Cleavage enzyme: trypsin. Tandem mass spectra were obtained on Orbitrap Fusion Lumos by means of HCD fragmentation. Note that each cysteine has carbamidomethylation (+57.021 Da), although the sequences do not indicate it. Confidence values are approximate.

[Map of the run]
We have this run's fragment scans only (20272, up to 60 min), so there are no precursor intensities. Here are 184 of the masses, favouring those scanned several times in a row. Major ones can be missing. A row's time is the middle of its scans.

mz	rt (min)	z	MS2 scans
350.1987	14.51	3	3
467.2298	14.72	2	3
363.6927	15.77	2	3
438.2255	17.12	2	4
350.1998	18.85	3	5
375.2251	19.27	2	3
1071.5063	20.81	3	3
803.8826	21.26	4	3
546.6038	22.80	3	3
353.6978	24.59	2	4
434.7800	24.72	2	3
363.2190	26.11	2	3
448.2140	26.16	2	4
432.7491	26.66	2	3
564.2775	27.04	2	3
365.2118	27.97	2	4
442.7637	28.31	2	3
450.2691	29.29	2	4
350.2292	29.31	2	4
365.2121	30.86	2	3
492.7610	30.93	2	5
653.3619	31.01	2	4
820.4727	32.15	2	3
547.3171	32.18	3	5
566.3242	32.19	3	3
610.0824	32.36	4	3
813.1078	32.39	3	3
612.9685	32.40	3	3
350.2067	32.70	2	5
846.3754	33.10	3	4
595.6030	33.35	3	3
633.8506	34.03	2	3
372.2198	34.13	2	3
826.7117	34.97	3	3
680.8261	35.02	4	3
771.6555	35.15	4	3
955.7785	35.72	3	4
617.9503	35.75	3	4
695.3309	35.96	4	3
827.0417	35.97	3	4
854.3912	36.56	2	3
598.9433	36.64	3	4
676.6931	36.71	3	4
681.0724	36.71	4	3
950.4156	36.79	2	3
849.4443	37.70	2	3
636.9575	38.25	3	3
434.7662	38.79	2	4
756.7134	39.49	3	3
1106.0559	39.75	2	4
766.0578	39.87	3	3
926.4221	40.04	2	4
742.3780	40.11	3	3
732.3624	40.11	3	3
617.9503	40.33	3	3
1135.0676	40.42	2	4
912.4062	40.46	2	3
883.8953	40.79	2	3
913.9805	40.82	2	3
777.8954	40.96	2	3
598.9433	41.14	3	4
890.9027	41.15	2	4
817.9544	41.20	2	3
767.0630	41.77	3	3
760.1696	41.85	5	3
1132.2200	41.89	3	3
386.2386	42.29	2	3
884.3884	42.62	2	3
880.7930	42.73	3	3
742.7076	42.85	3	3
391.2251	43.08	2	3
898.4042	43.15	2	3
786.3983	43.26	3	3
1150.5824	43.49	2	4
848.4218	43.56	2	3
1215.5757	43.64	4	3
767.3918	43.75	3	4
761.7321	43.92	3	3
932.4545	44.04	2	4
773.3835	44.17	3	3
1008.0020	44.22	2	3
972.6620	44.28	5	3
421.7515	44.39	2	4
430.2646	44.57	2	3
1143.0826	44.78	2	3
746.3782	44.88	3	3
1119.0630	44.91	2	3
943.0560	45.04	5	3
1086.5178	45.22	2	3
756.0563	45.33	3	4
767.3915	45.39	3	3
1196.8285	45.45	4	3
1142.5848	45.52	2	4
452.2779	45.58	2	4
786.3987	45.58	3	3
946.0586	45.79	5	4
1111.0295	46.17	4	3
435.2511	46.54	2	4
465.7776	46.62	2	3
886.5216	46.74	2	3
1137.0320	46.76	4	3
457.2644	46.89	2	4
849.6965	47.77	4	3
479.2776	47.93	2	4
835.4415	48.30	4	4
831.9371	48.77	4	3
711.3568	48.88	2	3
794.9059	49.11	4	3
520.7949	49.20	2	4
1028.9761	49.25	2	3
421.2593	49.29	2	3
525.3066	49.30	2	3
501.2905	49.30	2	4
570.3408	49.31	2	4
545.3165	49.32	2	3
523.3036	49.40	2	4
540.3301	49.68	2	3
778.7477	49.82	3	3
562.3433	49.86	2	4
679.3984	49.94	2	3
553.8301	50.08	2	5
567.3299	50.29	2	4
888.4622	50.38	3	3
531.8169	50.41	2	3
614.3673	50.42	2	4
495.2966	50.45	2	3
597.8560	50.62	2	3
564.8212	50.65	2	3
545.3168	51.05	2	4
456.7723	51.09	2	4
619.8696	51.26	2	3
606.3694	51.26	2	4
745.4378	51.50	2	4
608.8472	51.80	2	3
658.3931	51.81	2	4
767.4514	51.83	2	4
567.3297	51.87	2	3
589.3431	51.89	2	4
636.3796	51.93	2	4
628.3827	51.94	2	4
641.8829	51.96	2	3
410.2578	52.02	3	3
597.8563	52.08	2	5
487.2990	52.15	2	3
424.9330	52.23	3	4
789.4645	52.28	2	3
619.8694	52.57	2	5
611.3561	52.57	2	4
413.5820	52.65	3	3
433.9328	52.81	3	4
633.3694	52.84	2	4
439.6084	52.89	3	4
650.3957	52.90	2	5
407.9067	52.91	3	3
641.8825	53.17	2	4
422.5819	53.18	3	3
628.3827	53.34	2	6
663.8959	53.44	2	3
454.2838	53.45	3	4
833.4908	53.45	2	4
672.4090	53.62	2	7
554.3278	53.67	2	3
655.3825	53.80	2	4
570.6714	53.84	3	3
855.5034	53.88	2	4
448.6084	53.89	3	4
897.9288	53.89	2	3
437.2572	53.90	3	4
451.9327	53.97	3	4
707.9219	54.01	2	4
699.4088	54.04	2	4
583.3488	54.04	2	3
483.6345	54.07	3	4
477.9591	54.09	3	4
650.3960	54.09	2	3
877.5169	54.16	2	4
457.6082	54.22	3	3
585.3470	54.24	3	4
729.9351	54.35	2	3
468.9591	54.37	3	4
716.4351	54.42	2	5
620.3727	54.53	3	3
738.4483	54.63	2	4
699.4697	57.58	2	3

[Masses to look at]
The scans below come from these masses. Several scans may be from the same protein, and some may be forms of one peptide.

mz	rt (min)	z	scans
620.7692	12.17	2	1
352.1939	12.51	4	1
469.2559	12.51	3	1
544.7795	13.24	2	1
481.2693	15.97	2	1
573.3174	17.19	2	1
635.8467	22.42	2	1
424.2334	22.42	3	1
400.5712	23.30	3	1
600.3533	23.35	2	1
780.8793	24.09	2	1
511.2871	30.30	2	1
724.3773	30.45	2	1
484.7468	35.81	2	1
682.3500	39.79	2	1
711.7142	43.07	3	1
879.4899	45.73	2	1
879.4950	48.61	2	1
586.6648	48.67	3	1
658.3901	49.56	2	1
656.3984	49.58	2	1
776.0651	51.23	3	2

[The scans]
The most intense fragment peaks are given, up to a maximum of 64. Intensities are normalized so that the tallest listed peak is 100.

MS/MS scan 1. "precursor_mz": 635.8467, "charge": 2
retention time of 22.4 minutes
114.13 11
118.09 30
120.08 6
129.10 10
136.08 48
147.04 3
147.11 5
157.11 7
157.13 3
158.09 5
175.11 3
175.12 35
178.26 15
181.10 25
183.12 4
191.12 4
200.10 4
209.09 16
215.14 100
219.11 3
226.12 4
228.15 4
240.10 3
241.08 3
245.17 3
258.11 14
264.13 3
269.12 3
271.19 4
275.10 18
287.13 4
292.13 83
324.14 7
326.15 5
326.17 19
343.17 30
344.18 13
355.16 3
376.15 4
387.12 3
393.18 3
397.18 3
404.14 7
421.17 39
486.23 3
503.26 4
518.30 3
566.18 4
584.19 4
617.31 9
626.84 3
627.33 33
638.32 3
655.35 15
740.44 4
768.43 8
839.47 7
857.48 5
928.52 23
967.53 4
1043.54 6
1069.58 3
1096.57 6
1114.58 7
Suggested sequence: RADAGAIIAQER 0.99
Ions assigned: 157.11 [y1-18], 158.09 [y1-17], 175.12 [y1], 200.10 [AGA internal], 228.15 [b2], 258.11 [ADA internal], 287.13 [y2-17], 326.15 [b3-17], 343.17 [b3], 397.18 [b4-17], 486.23 [y4-17], 503.26 [y4], 626.84 [precursor-18(2+)], 627.33 [precursor-17(2+)], 638.32 [b7-17], 655.35 [b7], 740.44 [a8], 768.43 [b8], 839.47 [b9], 857.48 [y8], 928.52 [y9], 967.53 [b10], 1043.54 [y10], 1096.57 [b11], 1114.58 [y11]

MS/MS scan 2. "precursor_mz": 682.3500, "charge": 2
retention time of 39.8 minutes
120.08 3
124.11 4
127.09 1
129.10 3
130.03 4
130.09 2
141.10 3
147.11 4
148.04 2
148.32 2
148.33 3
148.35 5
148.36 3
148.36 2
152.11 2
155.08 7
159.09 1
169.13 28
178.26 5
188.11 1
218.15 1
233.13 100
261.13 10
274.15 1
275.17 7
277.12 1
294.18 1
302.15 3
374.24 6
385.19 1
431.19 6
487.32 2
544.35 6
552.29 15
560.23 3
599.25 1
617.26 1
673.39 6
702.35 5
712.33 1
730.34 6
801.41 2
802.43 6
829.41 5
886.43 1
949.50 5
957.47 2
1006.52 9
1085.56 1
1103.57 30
Suggested sequence: M[Oxidation]IPGFEEGLVGAK 0.99
Ions assigned: 120.08 [F immonium], 127.09 [PG-28 internal], 129.10 [y1-18], 130.09 [y1-17], 147.11 [y1], 155.08 [PG internal], 218.15 [y2], 233.13 [a2], 261.13 [b2], 275.17 [y3], 277.12 [FE internal], 294.18 [b3-64], 302.15 [PGF internal], 374.24 [y4], 431.19 [PGFE internal], 487.32 [y5], 544.35 [y6], 552.29 [y11(2+)], 560.23 [PGFEE internal], 617.26 [PGFEEG internal], 673.39 [y7], 802.43 [y8], 949.50 [y9], 1006.52 [y10], 1085.56 [y11-18], 1103.57 [y11]

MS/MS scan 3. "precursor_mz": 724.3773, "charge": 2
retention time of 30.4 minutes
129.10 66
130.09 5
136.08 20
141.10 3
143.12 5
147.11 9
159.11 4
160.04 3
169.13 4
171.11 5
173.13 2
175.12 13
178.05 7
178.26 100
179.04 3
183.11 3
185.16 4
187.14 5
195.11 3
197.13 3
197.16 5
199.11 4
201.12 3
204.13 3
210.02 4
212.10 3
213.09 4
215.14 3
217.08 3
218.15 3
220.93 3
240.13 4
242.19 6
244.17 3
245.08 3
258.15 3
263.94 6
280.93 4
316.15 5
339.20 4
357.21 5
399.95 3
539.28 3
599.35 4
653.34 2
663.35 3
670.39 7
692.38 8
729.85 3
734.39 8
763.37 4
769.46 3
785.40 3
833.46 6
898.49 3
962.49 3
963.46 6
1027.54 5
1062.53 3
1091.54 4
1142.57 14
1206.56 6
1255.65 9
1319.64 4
Suggested sequence: KLDEEVALEM[Oxidation]VR 0.99
Ions assigned: 175.12 [y1], 242.19 [b2], 339.20 [b3-18], 357.21 [b3], 599.35 [y5-64], 663.35 [y5], 670.39 [y6-64], 692.38 [precursor-64(2+)], 734.39 [y6], 769.46 [y7-64], 785.40 [b7], 833.46 [y7], 898.49 [b8], 962.49 [y8], 1027.54 [b9], 1091.54 [y9], 1142.57 [y10-64], 1206.56 [y10], 1255.65 [y11-64], 1319.64 [y11]

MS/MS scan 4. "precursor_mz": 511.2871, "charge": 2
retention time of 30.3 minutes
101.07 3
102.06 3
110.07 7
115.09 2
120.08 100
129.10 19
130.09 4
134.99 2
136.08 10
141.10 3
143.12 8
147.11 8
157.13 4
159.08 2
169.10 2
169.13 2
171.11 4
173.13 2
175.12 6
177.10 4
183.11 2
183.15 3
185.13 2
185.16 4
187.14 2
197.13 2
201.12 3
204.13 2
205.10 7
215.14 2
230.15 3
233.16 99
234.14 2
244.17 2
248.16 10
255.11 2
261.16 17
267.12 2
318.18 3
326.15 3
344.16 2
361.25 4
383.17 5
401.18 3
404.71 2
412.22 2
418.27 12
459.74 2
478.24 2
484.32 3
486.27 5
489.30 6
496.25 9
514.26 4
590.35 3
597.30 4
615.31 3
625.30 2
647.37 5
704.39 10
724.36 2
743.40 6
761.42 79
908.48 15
Suggested sequence: LFGGGTAGLTK 0.99
Ions assigned: 120.08 [F immonium], 129.10 [y1-18], 130.09 [y1-17], 143.12 [GL-28 internal], 147.11 [y1], 159.08 [GT internal], 171.11 [GL internal], 177.10 [FG-28 internal], 187.14 [LT-28 internal], 197.13 [LT-18 internal], 205.10 [FG internal], 215.14 [LT internal], 230.15 [y2-18], 233.16 [a2], 248.16 [y2], 261.16 [b2], 318.18 [b3], 361.25 [y3], 418.27 [y4], 489.30 [y5], 590.35 [y6], 647.37 [y7], 704.39 [y8], 743.40 [y9-18], 761.42 [y9], 908.48 [y10]

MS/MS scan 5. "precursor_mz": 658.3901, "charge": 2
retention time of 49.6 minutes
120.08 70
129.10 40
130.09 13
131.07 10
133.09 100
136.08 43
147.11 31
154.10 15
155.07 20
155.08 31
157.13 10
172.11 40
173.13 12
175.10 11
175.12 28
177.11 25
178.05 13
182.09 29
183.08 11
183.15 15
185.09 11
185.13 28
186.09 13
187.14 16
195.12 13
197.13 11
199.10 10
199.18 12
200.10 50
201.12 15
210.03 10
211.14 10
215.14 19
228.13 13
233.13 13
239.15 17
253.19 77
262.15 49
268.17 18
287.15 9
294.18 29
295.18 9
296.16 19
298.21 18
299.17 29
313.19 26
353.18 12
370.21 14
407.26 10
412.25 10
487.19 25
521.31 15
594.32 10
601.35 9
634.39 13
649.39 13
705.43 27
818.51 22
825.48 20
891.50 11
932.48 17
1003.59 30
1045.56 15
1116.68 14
Suggested sequence: QAIGQLALNLFK 0.99
Ions assigned: 120.08 [F immonium], 129.10 [y1-18], 130.09 [y1-17], 147.11 [y1], 172.11 [a2], 182.09 [b2-18], 183.08 [b2-17], 200.10 [b2], 294.18 [y2], 295.18 [b3-18], 296.16 [b3-17], 298.21 [LAL internal], 299.17 [IGQ internal], 313.19 [b3], 353.18 [b4-17], 370.21 [b4], 407.26 [y3], 412.25 [IGQL internal], 521.31 [y4], 594.32 [b6-17], 634.39 [y5], 649.39 [precursor-18(2+)], 705.43 [y6], 818.51 [y7], 891.50 [b9-18], 1003.59 [y9], 1116.68 [y10]

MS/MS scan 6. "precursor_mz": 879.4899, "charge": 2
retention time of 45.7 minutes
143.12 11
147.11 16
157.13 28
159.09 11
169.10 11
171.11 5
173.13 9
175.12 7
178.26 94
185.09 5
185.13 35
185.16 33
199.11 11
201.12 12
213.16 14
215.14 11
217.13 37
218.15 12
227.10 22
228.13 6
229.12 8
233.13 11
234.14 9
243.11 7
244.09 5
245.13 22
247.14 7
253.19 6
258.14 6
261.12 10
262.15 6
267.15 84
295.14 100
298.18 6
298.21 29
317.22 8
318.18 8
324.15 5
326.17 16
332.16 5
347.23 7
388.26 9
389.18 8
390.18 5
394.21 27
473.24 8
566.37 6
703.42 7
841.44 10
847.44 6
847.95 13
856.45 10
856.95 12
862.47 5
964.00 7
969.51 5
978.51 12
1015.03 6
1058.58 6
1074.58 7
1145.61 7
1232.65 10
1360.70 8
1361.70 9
Suggested sequence: AILVESAEELNSLAVAK at M+1 0.90
Ions assigned: 147.11 [y1], 157.13 [a2], 185.13 [b2], 201.12 [y2-17], 218.15 [y2], 298.21 [b3], 317.22 [y3], 388.26 [y4], 1360.70 [y13], 1361.70 [y13 iso1]

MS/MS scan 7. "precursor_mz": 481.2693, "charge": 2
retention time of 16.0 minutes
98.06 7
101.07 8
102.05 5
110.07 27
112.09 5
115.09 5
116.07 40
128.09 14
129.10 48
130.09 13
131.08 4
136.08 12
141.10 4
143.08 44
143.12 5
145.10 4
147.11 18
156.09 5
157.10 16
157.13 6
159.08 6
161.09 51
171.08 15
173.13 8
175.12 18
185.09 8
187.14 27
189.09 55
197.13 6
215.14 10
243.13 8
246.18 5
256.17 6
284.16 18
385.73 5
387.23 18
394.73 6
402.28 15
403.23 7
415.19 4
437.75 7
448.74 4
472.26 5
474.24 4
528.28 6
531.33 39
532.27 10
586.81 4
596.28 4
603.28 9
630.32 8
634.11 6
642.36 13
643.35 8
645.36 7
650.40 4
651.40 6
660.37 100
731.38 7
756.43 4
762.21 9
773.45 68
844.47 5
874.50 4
Suggested sequence: STIEERVK 0.99
Ions assigned: 102.05 [E immonium], 112.09 [R-17 immonium], 129.10 [y1-18], 130.09 [y1-17], 147.11 [y1], 161.09 [a2], 171.08 [b2-18], 187.14 [TI-28 internal], 189.09 [b2], 197.13 [TI-18 internal], 215.14 [TI internal], 243.13 [IE internal], 246.18 [y2], 284.16 [b3-18], 387.23 [y6(2+)], 402.28 [y3], 415.19 [EER internal], 437.75 [y7(2+)], 472.26 [precursor-18(2+)], 528.28 [IEER internal], 531.33 [y4], 642.36 [y5-18], 660.37 [y5], 756.43 [y6-17], 773.45 [y6], 874.50 [y7]
Another precursor seems to contribute: SPSAQELKEQGNR, charge 3, m/z 481.91; its peaks: 175.12 [y1], 185.09 [b2], 474.24 [y4], 603.28 [y5], 731.38 [y6], 844.47 [y7]

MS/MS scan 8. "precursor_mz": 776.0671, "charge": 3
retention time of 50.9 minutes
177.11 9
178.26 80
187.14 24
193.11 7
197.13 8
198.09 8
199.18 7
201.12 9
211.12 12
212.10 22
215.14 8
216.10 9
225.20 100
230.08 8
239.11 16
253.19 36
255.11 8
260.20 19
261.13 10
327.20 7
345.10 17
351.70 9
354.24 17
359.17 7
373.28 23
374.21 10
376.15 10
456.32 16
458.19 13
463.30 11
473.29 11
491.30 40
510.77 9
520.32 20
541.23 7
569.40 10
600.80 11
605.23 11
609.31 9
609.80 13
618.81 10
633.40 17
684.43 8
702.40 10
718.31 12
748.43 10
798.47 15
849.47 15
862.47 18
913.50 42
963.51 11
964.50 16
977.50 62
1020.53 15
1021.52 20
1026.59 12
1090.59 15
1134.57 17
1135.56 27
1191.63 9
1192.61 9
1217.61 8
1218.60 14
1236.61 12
Suggested sequence: DIIESYGAQLTLGDSALGGAAFR at M+1 0.55; or something unlisted 0.45
Ions assigned: 201.12 [a2], 609.31 [y13-18(2+)], 609.80 [y13-17(2+)], 849.47 [y9], 964.50 [y10], 1021.52 [y11], 1134.57 [y12], 1217.61 [y13-18], 1218.60 [y13-17]

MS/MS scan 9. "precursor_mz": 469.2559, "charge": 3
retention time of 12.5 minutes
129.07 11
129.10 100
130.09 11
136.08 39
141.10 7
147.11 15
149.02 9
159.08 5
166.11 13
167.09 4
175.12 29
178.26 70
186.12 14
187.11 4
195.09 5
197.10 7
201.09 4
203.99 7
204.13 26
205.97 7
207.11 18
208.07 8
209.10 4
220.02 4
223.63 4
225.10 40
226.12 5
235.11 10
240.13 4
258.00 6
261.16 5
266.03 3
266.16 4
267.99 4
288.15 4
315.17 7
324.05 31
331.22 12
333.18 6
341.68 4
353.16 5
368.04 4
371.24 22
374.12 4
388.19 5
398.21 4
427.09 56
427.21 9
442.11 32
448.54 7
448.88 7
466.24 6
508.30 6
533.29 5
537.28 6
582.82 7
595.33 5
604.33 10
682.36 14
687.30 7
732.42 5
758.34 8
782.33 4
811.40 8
Suggested sequence: SHQLAHKATVEGK 0.99
Ions assigned: 129.10 [y1-18], 130.09 [y1-17], 147.11 [y1], 167.09 [y3(2+)], 186.12 [y2-18], 187.11 [y2-17], 197.10 [a2], 204.13 [y2], 225.10 [b2], 315.17 [y3-18], 333.18 [y3], 353.16 [b3], 466.24 [b4], 533.29 [y5], 537.28 [b5], 582.82 [y11-17(2+)], 604.33 [y6], 732.42 [y7]

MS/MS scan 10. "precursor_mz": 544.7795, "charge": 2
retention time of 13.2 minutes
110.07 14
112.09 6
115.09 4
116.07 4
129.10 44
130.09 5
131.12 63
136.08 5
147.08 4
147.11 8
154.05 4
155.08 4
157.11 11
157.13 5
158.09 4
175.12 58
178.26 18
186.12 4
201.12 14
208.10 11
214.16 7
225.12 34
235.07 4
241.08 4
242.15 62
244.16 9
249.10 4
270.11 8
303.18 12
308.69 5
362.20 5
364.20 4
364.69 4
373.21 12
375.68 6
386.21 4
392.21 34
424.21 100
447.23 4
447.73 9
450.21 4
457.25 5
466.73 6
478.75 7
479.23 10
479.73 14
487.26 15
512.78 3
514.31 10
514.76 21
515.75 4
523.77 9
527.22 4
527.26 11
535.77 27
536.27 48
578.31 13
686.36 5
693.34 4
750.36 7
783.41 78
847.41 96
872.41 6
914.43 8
Suggested sequence: IQPGDKM[Oxidation]AGR 0.99
Ions assigned: 112.09 [R-17 immonium], 155.08 [PG internal], 157.11 [y1-18], 158.09 [y1-17], 175.12 [y1], 214.16 [a2], 225.12 [b2-17], 242.15 [b2], 270.11 [PGD internal], 303.18 [y3], 375.68 [y7(2+)], 386.21 [y4-64], 392.21 [y8-64(2+)], 424.21 [y8(2+)], 450.21 [y4], 479.23 [y9-18(2+)], 479.73 [y9-17(2+)], 512.78 [precursor-64(2+)], 514.31 [y5-64], 535.77 [precursor-18(2+)], 536.27 [precursor-17(2+)], 578.31 [y5], 686.36 [y7-64], 693.34 [y6], 750.36 [y7], 783.41 [y8-64], 847.41 [y8]

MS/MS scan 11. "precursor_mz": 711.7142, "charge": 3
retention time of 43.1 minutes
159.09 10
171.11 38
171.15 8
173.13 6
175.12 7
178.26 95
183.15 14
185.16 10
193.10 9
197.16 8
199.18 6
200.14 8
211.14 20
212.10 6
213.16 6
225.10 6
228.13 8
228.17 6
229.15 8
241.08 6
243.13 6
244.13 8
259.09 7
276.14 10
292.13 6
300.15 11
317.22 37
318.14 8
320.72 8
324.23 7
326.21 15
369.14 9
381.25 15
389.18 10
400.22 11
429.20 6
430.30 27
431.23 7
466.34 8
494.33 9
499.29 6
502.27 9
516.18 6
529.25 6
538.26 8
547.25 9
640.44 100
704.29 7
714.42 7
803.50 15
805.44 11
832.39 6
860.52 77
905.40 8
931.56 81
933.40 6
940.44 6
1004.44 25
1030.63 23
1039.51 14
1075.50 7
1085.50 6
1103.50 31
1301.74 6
Suggested sequence: GIEEQM[Oxidation]KN[Deamidated]GVVAGYPLIGLK 0.95
Ions assigned: 171.11 [b2], 183.15 [PL-28 internal], 211.14 [PL internal], 228.13 [VAG internal], 241.08 [EE-18 internal], 243.13 [IE internal], 244.13 [KN[Deamidated] internal], 259.09 [EE internal], 276.14 [M[Oxidation]K internal], 292.13 [AGY internal], 300.15 [b3], 317.22 [y3], 318.14 [GYP internal], 320.72 [y6(2+)], 324.23 [PLI internal], 381.25 [PLIG internal], 389.18 [AGYP internal], 400.22 [KN[Deamidated]GV internal], 429.20 [b4], 430.30 [y4], 431.23 [GYPL internal], 494.33 [PLIGL internal], 640.44 [y6], 704.29 [b6], 803.50 [y7], 832.39 [b7], 860.52 [y8], 931.56 [y9], 940.44 [b9-64], 1004.44 [b9], 1030.63 [y10], 1039.51 [b10-64], 1075.50 [a10], 1085.50 [b10-18], 1103.50 [b10], 1301.74 [y13]

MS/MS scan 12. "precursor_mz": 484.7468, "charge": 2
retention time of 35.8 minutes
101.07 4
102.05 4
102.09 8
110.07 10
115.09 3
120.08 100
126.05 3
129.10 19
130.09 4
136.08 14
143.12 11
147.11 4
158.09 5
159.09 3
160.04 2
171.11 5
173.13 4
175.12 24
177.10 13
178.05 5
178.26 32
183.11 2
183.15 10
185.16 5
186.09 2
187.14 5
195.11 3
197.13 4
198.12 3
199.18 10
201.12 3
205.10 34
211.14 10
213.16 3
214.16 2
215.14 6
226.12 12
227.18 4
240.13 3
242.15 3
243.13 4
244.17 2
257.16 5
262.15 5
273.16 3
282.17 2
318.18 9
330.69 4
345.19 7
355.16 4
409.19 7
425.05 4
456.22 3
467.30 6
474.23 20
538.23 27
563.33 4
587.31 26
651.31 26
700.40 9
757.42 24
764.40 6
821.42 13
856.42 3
Suggested sequence: FGLLEM[Oxidation]SR 0.99
Ions assigned: 102.05 [E immonium], 120.08 [F immonium], 143.12 [GL-28 internal], 158.09 [y1-17], 171.11 [GL internal], 175.12 [y1], 177.10 [a2], 199.18 [LL-28 internal], 205.10 [b2], 215.14 [LE-28 internal], 227.18 [LL internal], 243.13 [LE internal], 262.15 [y2], 318.18 [b3], 345.19 [y3-64], 409.19 [y3], 474.23 [y4-64], 538.23 [y4], 587.31 [y5-64], 651.31 [y5], 700.40 [y6-64], 757.42 [y7-64], 764.40 [y6], 821.42 [y7]

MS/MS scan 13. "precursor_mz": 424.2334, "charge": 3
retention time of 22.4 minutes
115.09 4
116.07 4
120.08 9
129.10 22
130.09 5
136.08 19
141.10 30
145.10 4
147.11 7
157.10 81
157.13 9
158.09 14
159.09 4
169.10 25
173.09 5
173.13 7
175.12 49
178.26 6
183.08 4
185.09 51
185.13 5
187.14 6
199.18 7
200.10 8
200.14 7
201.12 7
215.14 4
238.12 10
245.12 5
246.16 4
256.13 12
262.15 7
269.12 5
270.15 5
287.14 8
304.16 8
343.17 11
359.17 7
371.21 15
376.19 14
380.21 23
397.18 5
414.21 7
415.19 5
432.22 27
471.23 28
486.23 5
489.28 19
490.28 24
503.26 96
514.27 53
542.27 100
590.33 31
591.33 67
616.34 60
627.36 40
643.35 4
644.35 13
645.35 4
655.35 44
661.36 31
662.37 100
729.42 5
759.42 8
Same neutral mass as scan 1, at another charge and at about the same time. Recurring here: that scan's b3, b7, y1 and y4.
Suggested sequence: RADAGAIIAQER 0.99
Ions assigned: 158.09 [y1-17], 175.12 [y1], 200.10 [AGA internal], 287.14 [y2-17], 304.16 [y2], 343.17 [b3], 397.18 [b4-17], 414.21 [b4], 415.19 [y3-17], 432.22 [y3], 471.23 [b5], 486.23 [y4-17], 503.26 [y4], 514.27 [a6], 542.27 [b6], 616.34 [y5], 627.36 [a7], 655.35 [b7], 729.42 [y6]

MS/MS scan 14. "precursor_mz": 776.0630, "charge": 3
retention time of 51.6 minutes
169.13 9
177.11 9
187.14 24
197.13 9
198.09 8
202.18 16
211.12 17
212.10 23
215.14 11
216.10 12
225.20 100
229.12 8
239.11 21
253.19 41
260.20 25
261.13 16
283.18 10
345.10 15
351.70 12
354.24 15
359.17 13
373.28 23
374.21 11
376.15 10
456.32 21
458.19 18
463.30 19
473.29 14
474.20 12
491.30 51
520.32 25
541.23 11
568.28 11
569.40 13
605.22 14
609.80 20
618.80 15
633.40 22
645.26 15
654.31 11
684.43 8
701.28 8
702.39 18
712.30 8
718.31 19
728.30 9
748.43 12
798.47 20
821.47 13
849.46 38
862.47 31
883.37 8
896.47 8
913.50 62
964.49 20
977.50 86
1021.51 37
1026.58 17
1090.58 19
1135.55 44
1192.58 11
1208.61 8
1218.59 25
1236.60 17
Suggested sequence: DIIESYGAQLTLGDSALGGAAFR at M+1 0.60; or something unlisted 0.40
Ions assigned: 229.12 [b2], 609.80 [y13-17(2+)], 849.46 [y9], 964.49 [y10], 1021.51 [y11], 1218.59 [y13-17]

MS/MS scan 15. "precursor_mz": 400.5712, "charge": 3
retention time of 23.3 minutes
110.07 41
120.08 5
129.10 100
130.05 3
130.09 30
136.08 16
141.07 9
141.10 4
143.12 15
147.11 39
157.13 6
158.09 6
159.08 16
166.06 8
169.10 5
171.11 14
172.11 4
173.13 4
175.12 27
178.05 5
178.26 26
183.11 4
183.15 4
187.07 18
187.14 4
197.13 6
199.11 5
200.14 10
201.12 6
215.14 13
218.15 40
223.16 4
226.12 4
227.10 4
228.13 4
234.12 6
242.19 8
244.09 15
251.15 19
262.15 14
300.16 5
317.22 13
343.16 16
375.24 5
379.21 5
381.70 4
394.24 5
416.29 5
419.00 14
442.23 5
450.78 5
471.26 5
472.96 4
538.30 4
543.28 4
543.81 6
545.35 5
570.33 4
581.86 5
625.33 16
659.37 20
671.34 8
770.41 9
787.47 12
Suggested sequence: LGELKDQVVAK 0.99
Ions assigned: 129.10 [y1-18], 130.09 [y1-17], 143.12 [a2], 147.11 [y1], 171.11 [b2], 200.14 [y2-18], 201.12 [y2-17], 218.15 [y2], 300.16 [b3], 317.22 [y3], 343.16 [DQV internal], 394.24 [y7(2+)], 416.29 [y4], 442.23 [DQVV internal], 450.78 [y8(2+)], 471.26 [KDQV internal], 543.81 [y10(2+)], 659.37 [y6], 787.47 [y7]

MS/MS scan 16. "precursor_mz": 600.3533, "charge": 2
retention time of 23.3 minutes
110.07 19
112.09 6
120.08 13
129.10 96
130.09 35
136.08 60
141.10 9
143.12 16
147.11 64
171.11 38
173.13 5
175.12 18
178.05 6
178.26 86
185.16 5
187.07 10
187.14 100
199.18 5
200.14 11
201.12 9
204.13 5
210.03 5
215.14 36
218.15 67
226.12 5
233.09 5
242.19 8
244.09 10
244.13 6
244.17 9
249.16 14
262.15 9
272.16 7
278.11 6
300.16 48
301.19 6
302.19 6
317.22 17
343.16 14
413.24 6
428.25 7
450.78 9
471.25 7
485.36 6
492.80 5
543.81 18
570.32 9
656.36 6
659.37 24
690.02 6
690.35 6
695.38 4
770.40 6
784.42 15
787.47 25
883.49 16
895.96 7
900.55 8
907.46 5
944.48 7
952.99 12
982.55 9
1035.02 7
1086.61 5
The same neutral mass as scan 15, at another charge and at about the same time. Shared peaks include scan 15's b3, y1, y2, y3, y6, y7, y8(2+) and y10(2+).
Suggested sequence: LGELKDQVVAK 0.99
Ions assigned: 129.10 [y1-18], 130.09 [y1-17], 143.12 [a2], 147.11 [y1], 171.11 [b2], 200.14 [y2-18], 201.12 [y2-17], 218.15 [y2], 272.16 [a3], 300.16 [b3], 317.22 [y3], 343.16 [DQV internal], 413.24 [b4], 428.25 [GELK internal], 450.78 [y8(2+)], 471.25 [KDQV internal], 543.81 [y10(2+)], 656.36 [b6], 659.37 [y6], 784.42 [b7], 787.47 [y7], 883.49 [b8], 900.55 [y8], 982.55 [b9], 1086.61 [y10]

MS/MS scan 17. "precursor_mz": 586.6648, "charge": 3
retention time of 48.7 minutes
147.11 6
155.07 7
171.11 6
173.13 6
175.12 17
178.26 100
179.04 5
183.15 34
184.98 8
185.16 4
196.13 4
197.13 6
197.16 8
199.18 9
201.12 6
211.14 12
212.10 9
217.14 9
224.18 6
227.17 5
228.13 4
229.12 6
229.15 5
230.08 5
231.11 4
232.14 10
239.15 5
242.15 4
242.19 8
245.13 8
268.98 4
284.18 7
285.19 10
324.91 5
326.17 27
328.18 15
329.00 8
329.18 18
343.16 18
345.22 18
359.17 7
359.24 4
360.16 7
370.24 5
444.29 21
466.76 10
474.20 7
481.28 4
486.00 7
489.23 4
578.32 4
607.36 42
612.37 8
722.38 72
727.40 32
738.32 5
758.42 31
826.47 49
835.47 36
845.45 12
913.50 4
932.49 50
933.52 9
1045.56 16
Suggested sequence: AGIKELDVPLDYVLGR 0.99
Ions assigned: 175.12 [y1], 232.14 [y2], 242.15 [b3], 326.17 [PLD internal], 345.22 [y3], 370.24 [b4], 444.29 [y4], 466.76 [y8(2+)], 481.28 [b5-18], 489.23 [PLDY internal], 607.36 [y5], 612.37 [b6], 722.38 [y6], 727.40 [b7], 826.47 [b8], 835.47 [y7]

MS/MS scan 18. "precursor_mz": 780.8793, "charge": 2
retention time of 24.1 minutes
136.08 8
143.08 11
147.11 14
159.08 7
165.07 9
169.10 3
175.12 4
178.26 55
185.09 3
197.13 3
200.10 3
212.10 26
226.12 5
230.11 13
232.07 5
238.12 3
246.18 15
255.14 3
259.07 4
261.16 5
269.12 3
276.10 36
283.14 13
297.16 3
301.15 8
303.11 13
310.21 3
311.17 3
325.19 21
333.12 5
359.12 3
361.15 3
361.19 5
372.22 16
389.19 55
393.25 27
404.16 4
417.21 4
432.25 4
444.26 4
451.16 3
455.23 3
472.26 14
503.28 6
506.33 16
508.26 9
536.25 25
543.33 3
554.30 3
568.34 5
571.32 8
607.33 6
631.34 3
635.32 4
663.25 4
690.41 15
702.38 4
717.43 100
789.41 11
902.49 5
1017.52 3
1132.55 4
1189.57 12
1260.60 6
Suggested sequence: AASAAGDDLSAQAADVK 0.99
Ions assigned: 143.08 [b2], 147.11 [y1], 200.10 [AAG internal], 212.10 [b3-18], 230.11 [b3], 246.18 [y2], 283.14 [b4-18], 301.15 [b4], 359.12 [AGDD internal], 432.25 [y4], 503.28 [y5], 631.34 [y6], 702.38 [y7], 789.41 [y8], 902.49 [y9], 1017.52 [y10], 1132.55 [y11], 1189.57 [y12], 1260.60 [y13]

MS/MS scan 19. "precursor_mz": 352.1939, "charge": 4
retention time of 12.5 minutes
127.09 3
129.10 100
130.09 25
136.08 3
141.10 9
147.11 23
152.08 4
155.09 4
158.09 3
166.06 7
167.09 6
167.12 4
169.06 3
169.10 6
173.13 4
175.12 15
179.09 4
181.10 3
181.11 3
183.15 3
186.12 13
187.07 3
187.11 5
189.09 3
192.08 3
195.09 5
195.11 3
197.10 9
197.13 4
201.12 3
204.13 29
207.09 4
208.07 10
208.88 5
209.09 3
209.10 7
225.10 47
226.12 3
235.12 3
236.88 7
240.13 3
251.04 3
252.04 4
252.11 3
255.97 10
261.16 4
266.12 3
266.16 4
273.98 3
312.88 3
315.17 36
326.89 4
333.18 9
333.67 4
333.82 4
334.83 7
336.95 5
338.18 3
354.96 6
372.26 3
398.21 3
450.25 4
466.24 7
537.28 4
The same neutral mass as scan 9, at another charge and at about the same time. Shared peaks include that scan's b2, b4, b5, y1, y2, y3 and y3(2+).
Suggested sequence: SHQLAHKATVEGK 0.98
Ions assigned: 129.10 [y1-18], 130.09 [y1-17], 147.11 [y1], 158.09 [y3-18(2+)], 167.09 [y3(2+)], 186.12 [y2-18], 187.11 [y2-17], 197.10 [a2], 204.13 [y2], 207.09 [b2-18], 225.10 [b2], 315.17 [y3-18], 333.18 [y3], 450.25 [HQLA internal], 466.24 [b4], 537.28 [b5]

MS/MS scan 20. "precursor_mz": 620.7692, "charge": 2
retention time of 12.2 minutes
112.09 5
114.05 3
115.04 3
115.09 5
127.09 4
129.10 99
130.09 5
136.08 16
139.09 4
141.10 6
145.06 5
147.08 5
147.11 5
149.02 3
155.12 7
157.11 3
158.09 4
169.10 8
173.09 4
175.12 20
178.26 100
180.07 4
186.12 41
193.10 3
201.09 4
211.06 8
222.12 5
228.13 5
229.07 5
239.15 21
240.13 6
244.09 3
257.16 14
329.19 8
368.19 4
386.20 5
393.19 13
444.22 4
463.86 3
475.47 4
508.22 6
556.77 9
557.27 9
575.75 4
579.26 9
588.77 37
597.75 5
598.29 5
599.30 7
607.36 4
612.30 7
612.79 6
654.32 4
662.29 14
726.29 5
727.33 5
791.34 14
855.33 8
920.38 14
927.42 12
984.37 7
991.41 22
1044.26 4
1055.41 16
Suggested sequence: GKAEEM[Oxidation]ADAM[Oxidation]R 0.99
Ions assigned: 112.09 [R-17 immonium], 157.11 [y1-18], 158.09 [y1-17], 169.10 [b2-17], 175.12 [y1], 186.12 [b2], 239.15 [b3-18], 240.13 [b3-17], 257.16 [b3], 329.19 [y3-64], 368.19 [b4-18], 386.20 [b4], 393.19 [y3], 444.22 [y4-64], 508.22 [y4], 579.26 [y5], 588.77 [precursor-64(2+)], 662.29 [y6-64], 726.29 [y6], 791.34 [y7-64], 855.33 [y7], 920.38 [y8-64], 984.37 [y8], 991.41 [y9-64], 1055.41 [y9]

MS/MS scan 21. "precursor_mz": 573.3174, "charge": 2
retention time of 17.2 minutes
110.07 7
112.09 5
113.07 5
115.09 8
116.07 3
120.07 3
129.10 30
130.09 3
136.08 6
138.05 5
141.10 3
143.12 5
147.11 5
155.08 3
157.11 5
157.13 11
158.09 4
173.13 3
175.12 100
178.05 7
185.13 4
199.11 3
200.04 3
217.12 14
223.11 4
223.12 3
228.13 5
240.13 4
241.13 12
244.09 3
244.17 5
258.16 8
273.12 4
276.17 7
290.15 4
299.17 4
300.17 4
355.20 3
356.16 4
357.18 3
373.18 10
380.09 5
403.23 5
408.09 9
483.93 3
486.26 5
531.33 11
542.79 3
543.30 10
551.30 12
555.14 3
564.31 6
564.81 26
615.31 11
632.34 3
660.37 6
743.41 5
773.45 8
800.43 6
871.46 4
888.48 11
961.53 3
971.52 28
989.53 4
Suggested sequence: TRDLEKLDR 0.99
Ions assigned: 112.09 [R-17 immonium], 157.11 [y1-18], 158.09 [y1-17], 175.12 [y1], 241.13 [b2-17], 258.16 [b2], 273.12 [y2-17], 290.15 [y2], 356.16 [b3-17], 373.18 [b3], 403.23 [y3], 486.26 [b4], 531.33 [y4], 564.31 [precursor-18(2+)], 564.81 [precursor-17(2+)], 615.31 [b5], 660.37 [y5], 743.41 [b6], 773.45 [y6], 871.46 [y7-17], 888.48 [y7], 971.52 [b8]

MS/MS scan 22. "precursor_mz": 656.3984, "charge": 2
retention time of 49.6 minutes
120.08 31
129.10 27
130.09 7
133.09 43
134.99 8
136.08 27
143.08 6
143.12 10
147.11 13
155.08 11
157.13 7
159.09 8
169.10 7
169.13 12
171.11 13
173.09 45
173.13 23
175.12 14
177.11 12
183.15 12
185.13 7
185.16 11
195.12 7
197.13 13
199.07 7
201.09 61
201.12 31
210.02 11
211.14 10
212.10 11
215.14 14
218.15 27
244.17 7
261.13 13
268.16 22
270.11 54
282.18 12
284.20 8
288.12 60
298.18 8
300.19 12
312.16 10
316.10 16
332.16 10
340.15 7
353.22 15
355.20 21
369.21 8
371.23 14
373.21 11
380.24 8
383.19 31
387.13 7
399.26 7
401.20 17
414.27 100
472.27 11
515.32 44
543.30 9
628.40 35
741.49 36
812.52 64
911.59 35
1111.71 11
Suggested sequence: AESLVALLTPVAK 0.99
Ions assigned: 129.10 [y1-18], 130.09 [y1-17], 143.12 [VA-28 internal], 147.11 [y1], 157.13 [AL-28 internal], 169.13 [PV-28 internal], 171.11 [VA internal], 173.09 [a2], 185.13 [AL internal], 197.13 [PV internal], 201.09 [b2], 201.12 [y2-17], 215.14 [LT internal], 218.15 [y2], 268.16 [PVA internal], 270.11 [b3-18], 284.20 [LVA internal], 288.12 [b3], 298.18 [TPV internal], 300.19 [y3-17], 369.21 [TPVA internal], 371.23 [SLVA internal], 373.21 [a4], 383.19 [b4-18], 399.26 [ALLT internal], 401.20 [b4], 414.27 [y4], 515.32 [y5], 628.40 [y6], 741.49 [y7], 812.52 [y8], 911.59 [y9], 1111.71 [y11]

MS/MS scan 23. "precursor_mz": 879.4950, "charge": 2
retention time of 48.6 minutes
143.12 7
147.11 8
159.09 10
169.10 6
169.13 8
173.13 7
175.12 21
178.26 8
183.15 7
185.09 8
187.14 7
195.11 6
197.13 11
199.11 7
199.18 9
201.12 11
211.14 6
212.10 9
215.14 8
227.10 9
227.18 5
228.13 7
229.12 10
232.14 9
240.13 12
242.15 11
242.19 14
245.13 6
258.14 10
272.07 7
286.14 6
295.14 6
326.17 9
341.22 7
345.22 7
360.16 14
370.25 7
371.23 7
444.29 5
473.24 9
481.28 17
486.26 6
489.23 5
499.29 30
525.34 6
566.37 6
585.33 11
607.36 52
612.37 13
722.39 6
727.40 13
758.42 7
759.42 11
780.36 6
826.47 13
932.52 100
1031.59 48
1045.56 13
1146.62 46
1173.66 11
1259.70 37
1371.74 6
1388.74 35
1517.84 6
Same neutral mass as scan 17, at another charge and at about the same time. Shared peaks include that scan's b7, b8, y1, y2, y3, y4, y5 and y6.
Suggested sequence: AGIKELDVPLDYVLGR 0.99
Ions assigned: 169.13 [VP-28 internal], 175.12 [y1], 183.15 [PL-28 internal], 197.13 [VP internal], 201.12 [LD-28 internal], 211.14 [PL internal], 229.12 [LD internal], 232.14 [y2], 240.13 [KE-18 internal], 242.15 [b3], 242.19 [IK internal], 258.14 [KE internal], 326.17 [PLD internal], 345.22 [y3], 370.25 [b4], 371.23 [IKE internal], 444.29 [y4], 481.28 [b5-18], 486.26 [KELD internal], 489.23 [PLDY internal], 499.29 [b5], 607.36 [y5], 612.37 [b6], 722.39 [y6], 727.40 [b7], 826.47 [b8], 932.52 [y8], 1031.59 [y9], 1146.62 [y10], 1259.70 [y11], 1388.74 [y12]

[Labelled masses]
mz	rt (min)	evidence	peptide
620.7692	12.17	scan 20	GKAEEM[Oxidation]ADAM[Oxidation]R
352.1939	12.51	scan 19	SHQLAHKATVEGK
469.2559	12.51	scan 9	SHQLAHKATVEGK
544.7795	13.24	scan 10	IQPGDKM[Oxidation]AGR
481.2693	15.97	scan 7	STIEERVK
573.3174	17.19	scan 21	TRDLEKLDR
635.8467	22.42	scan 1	RADAGAIIAQER
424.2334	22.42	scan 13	RADAGAIIAQER
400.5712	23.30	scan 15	LGELKDQVVAK
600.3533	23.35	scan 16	LGELKDQVVAK
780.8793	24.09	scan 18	AASAAGDDLSAQAADVK
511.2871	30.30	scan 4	LFGGGTAGLTK
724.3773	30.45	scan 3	KLDEEVALEM[Oxidation]VR
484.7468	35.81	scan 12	FGLLEM[Oxidation]SR
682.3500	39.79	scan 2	M[Oxidation]IPGFEEGLVGAK
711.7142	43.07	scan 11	GIEEQM[Oxidation]KN[Deamidated]GVVAGYPLIGLK
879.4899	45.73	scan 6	AILVESAEELNSLAVAK at M+1
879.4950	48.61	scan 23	AGIKELDVPLDYVLGR
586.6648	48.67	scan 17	AGIKELDVPLDYVLGR
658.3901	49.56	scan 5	QAIGQLALNLFK
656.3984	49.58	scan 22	AESLVALLTPVAK
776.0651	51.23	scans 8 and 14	DIIESYGAQLTLGDSALGGAAFR at M+1 (uncertain)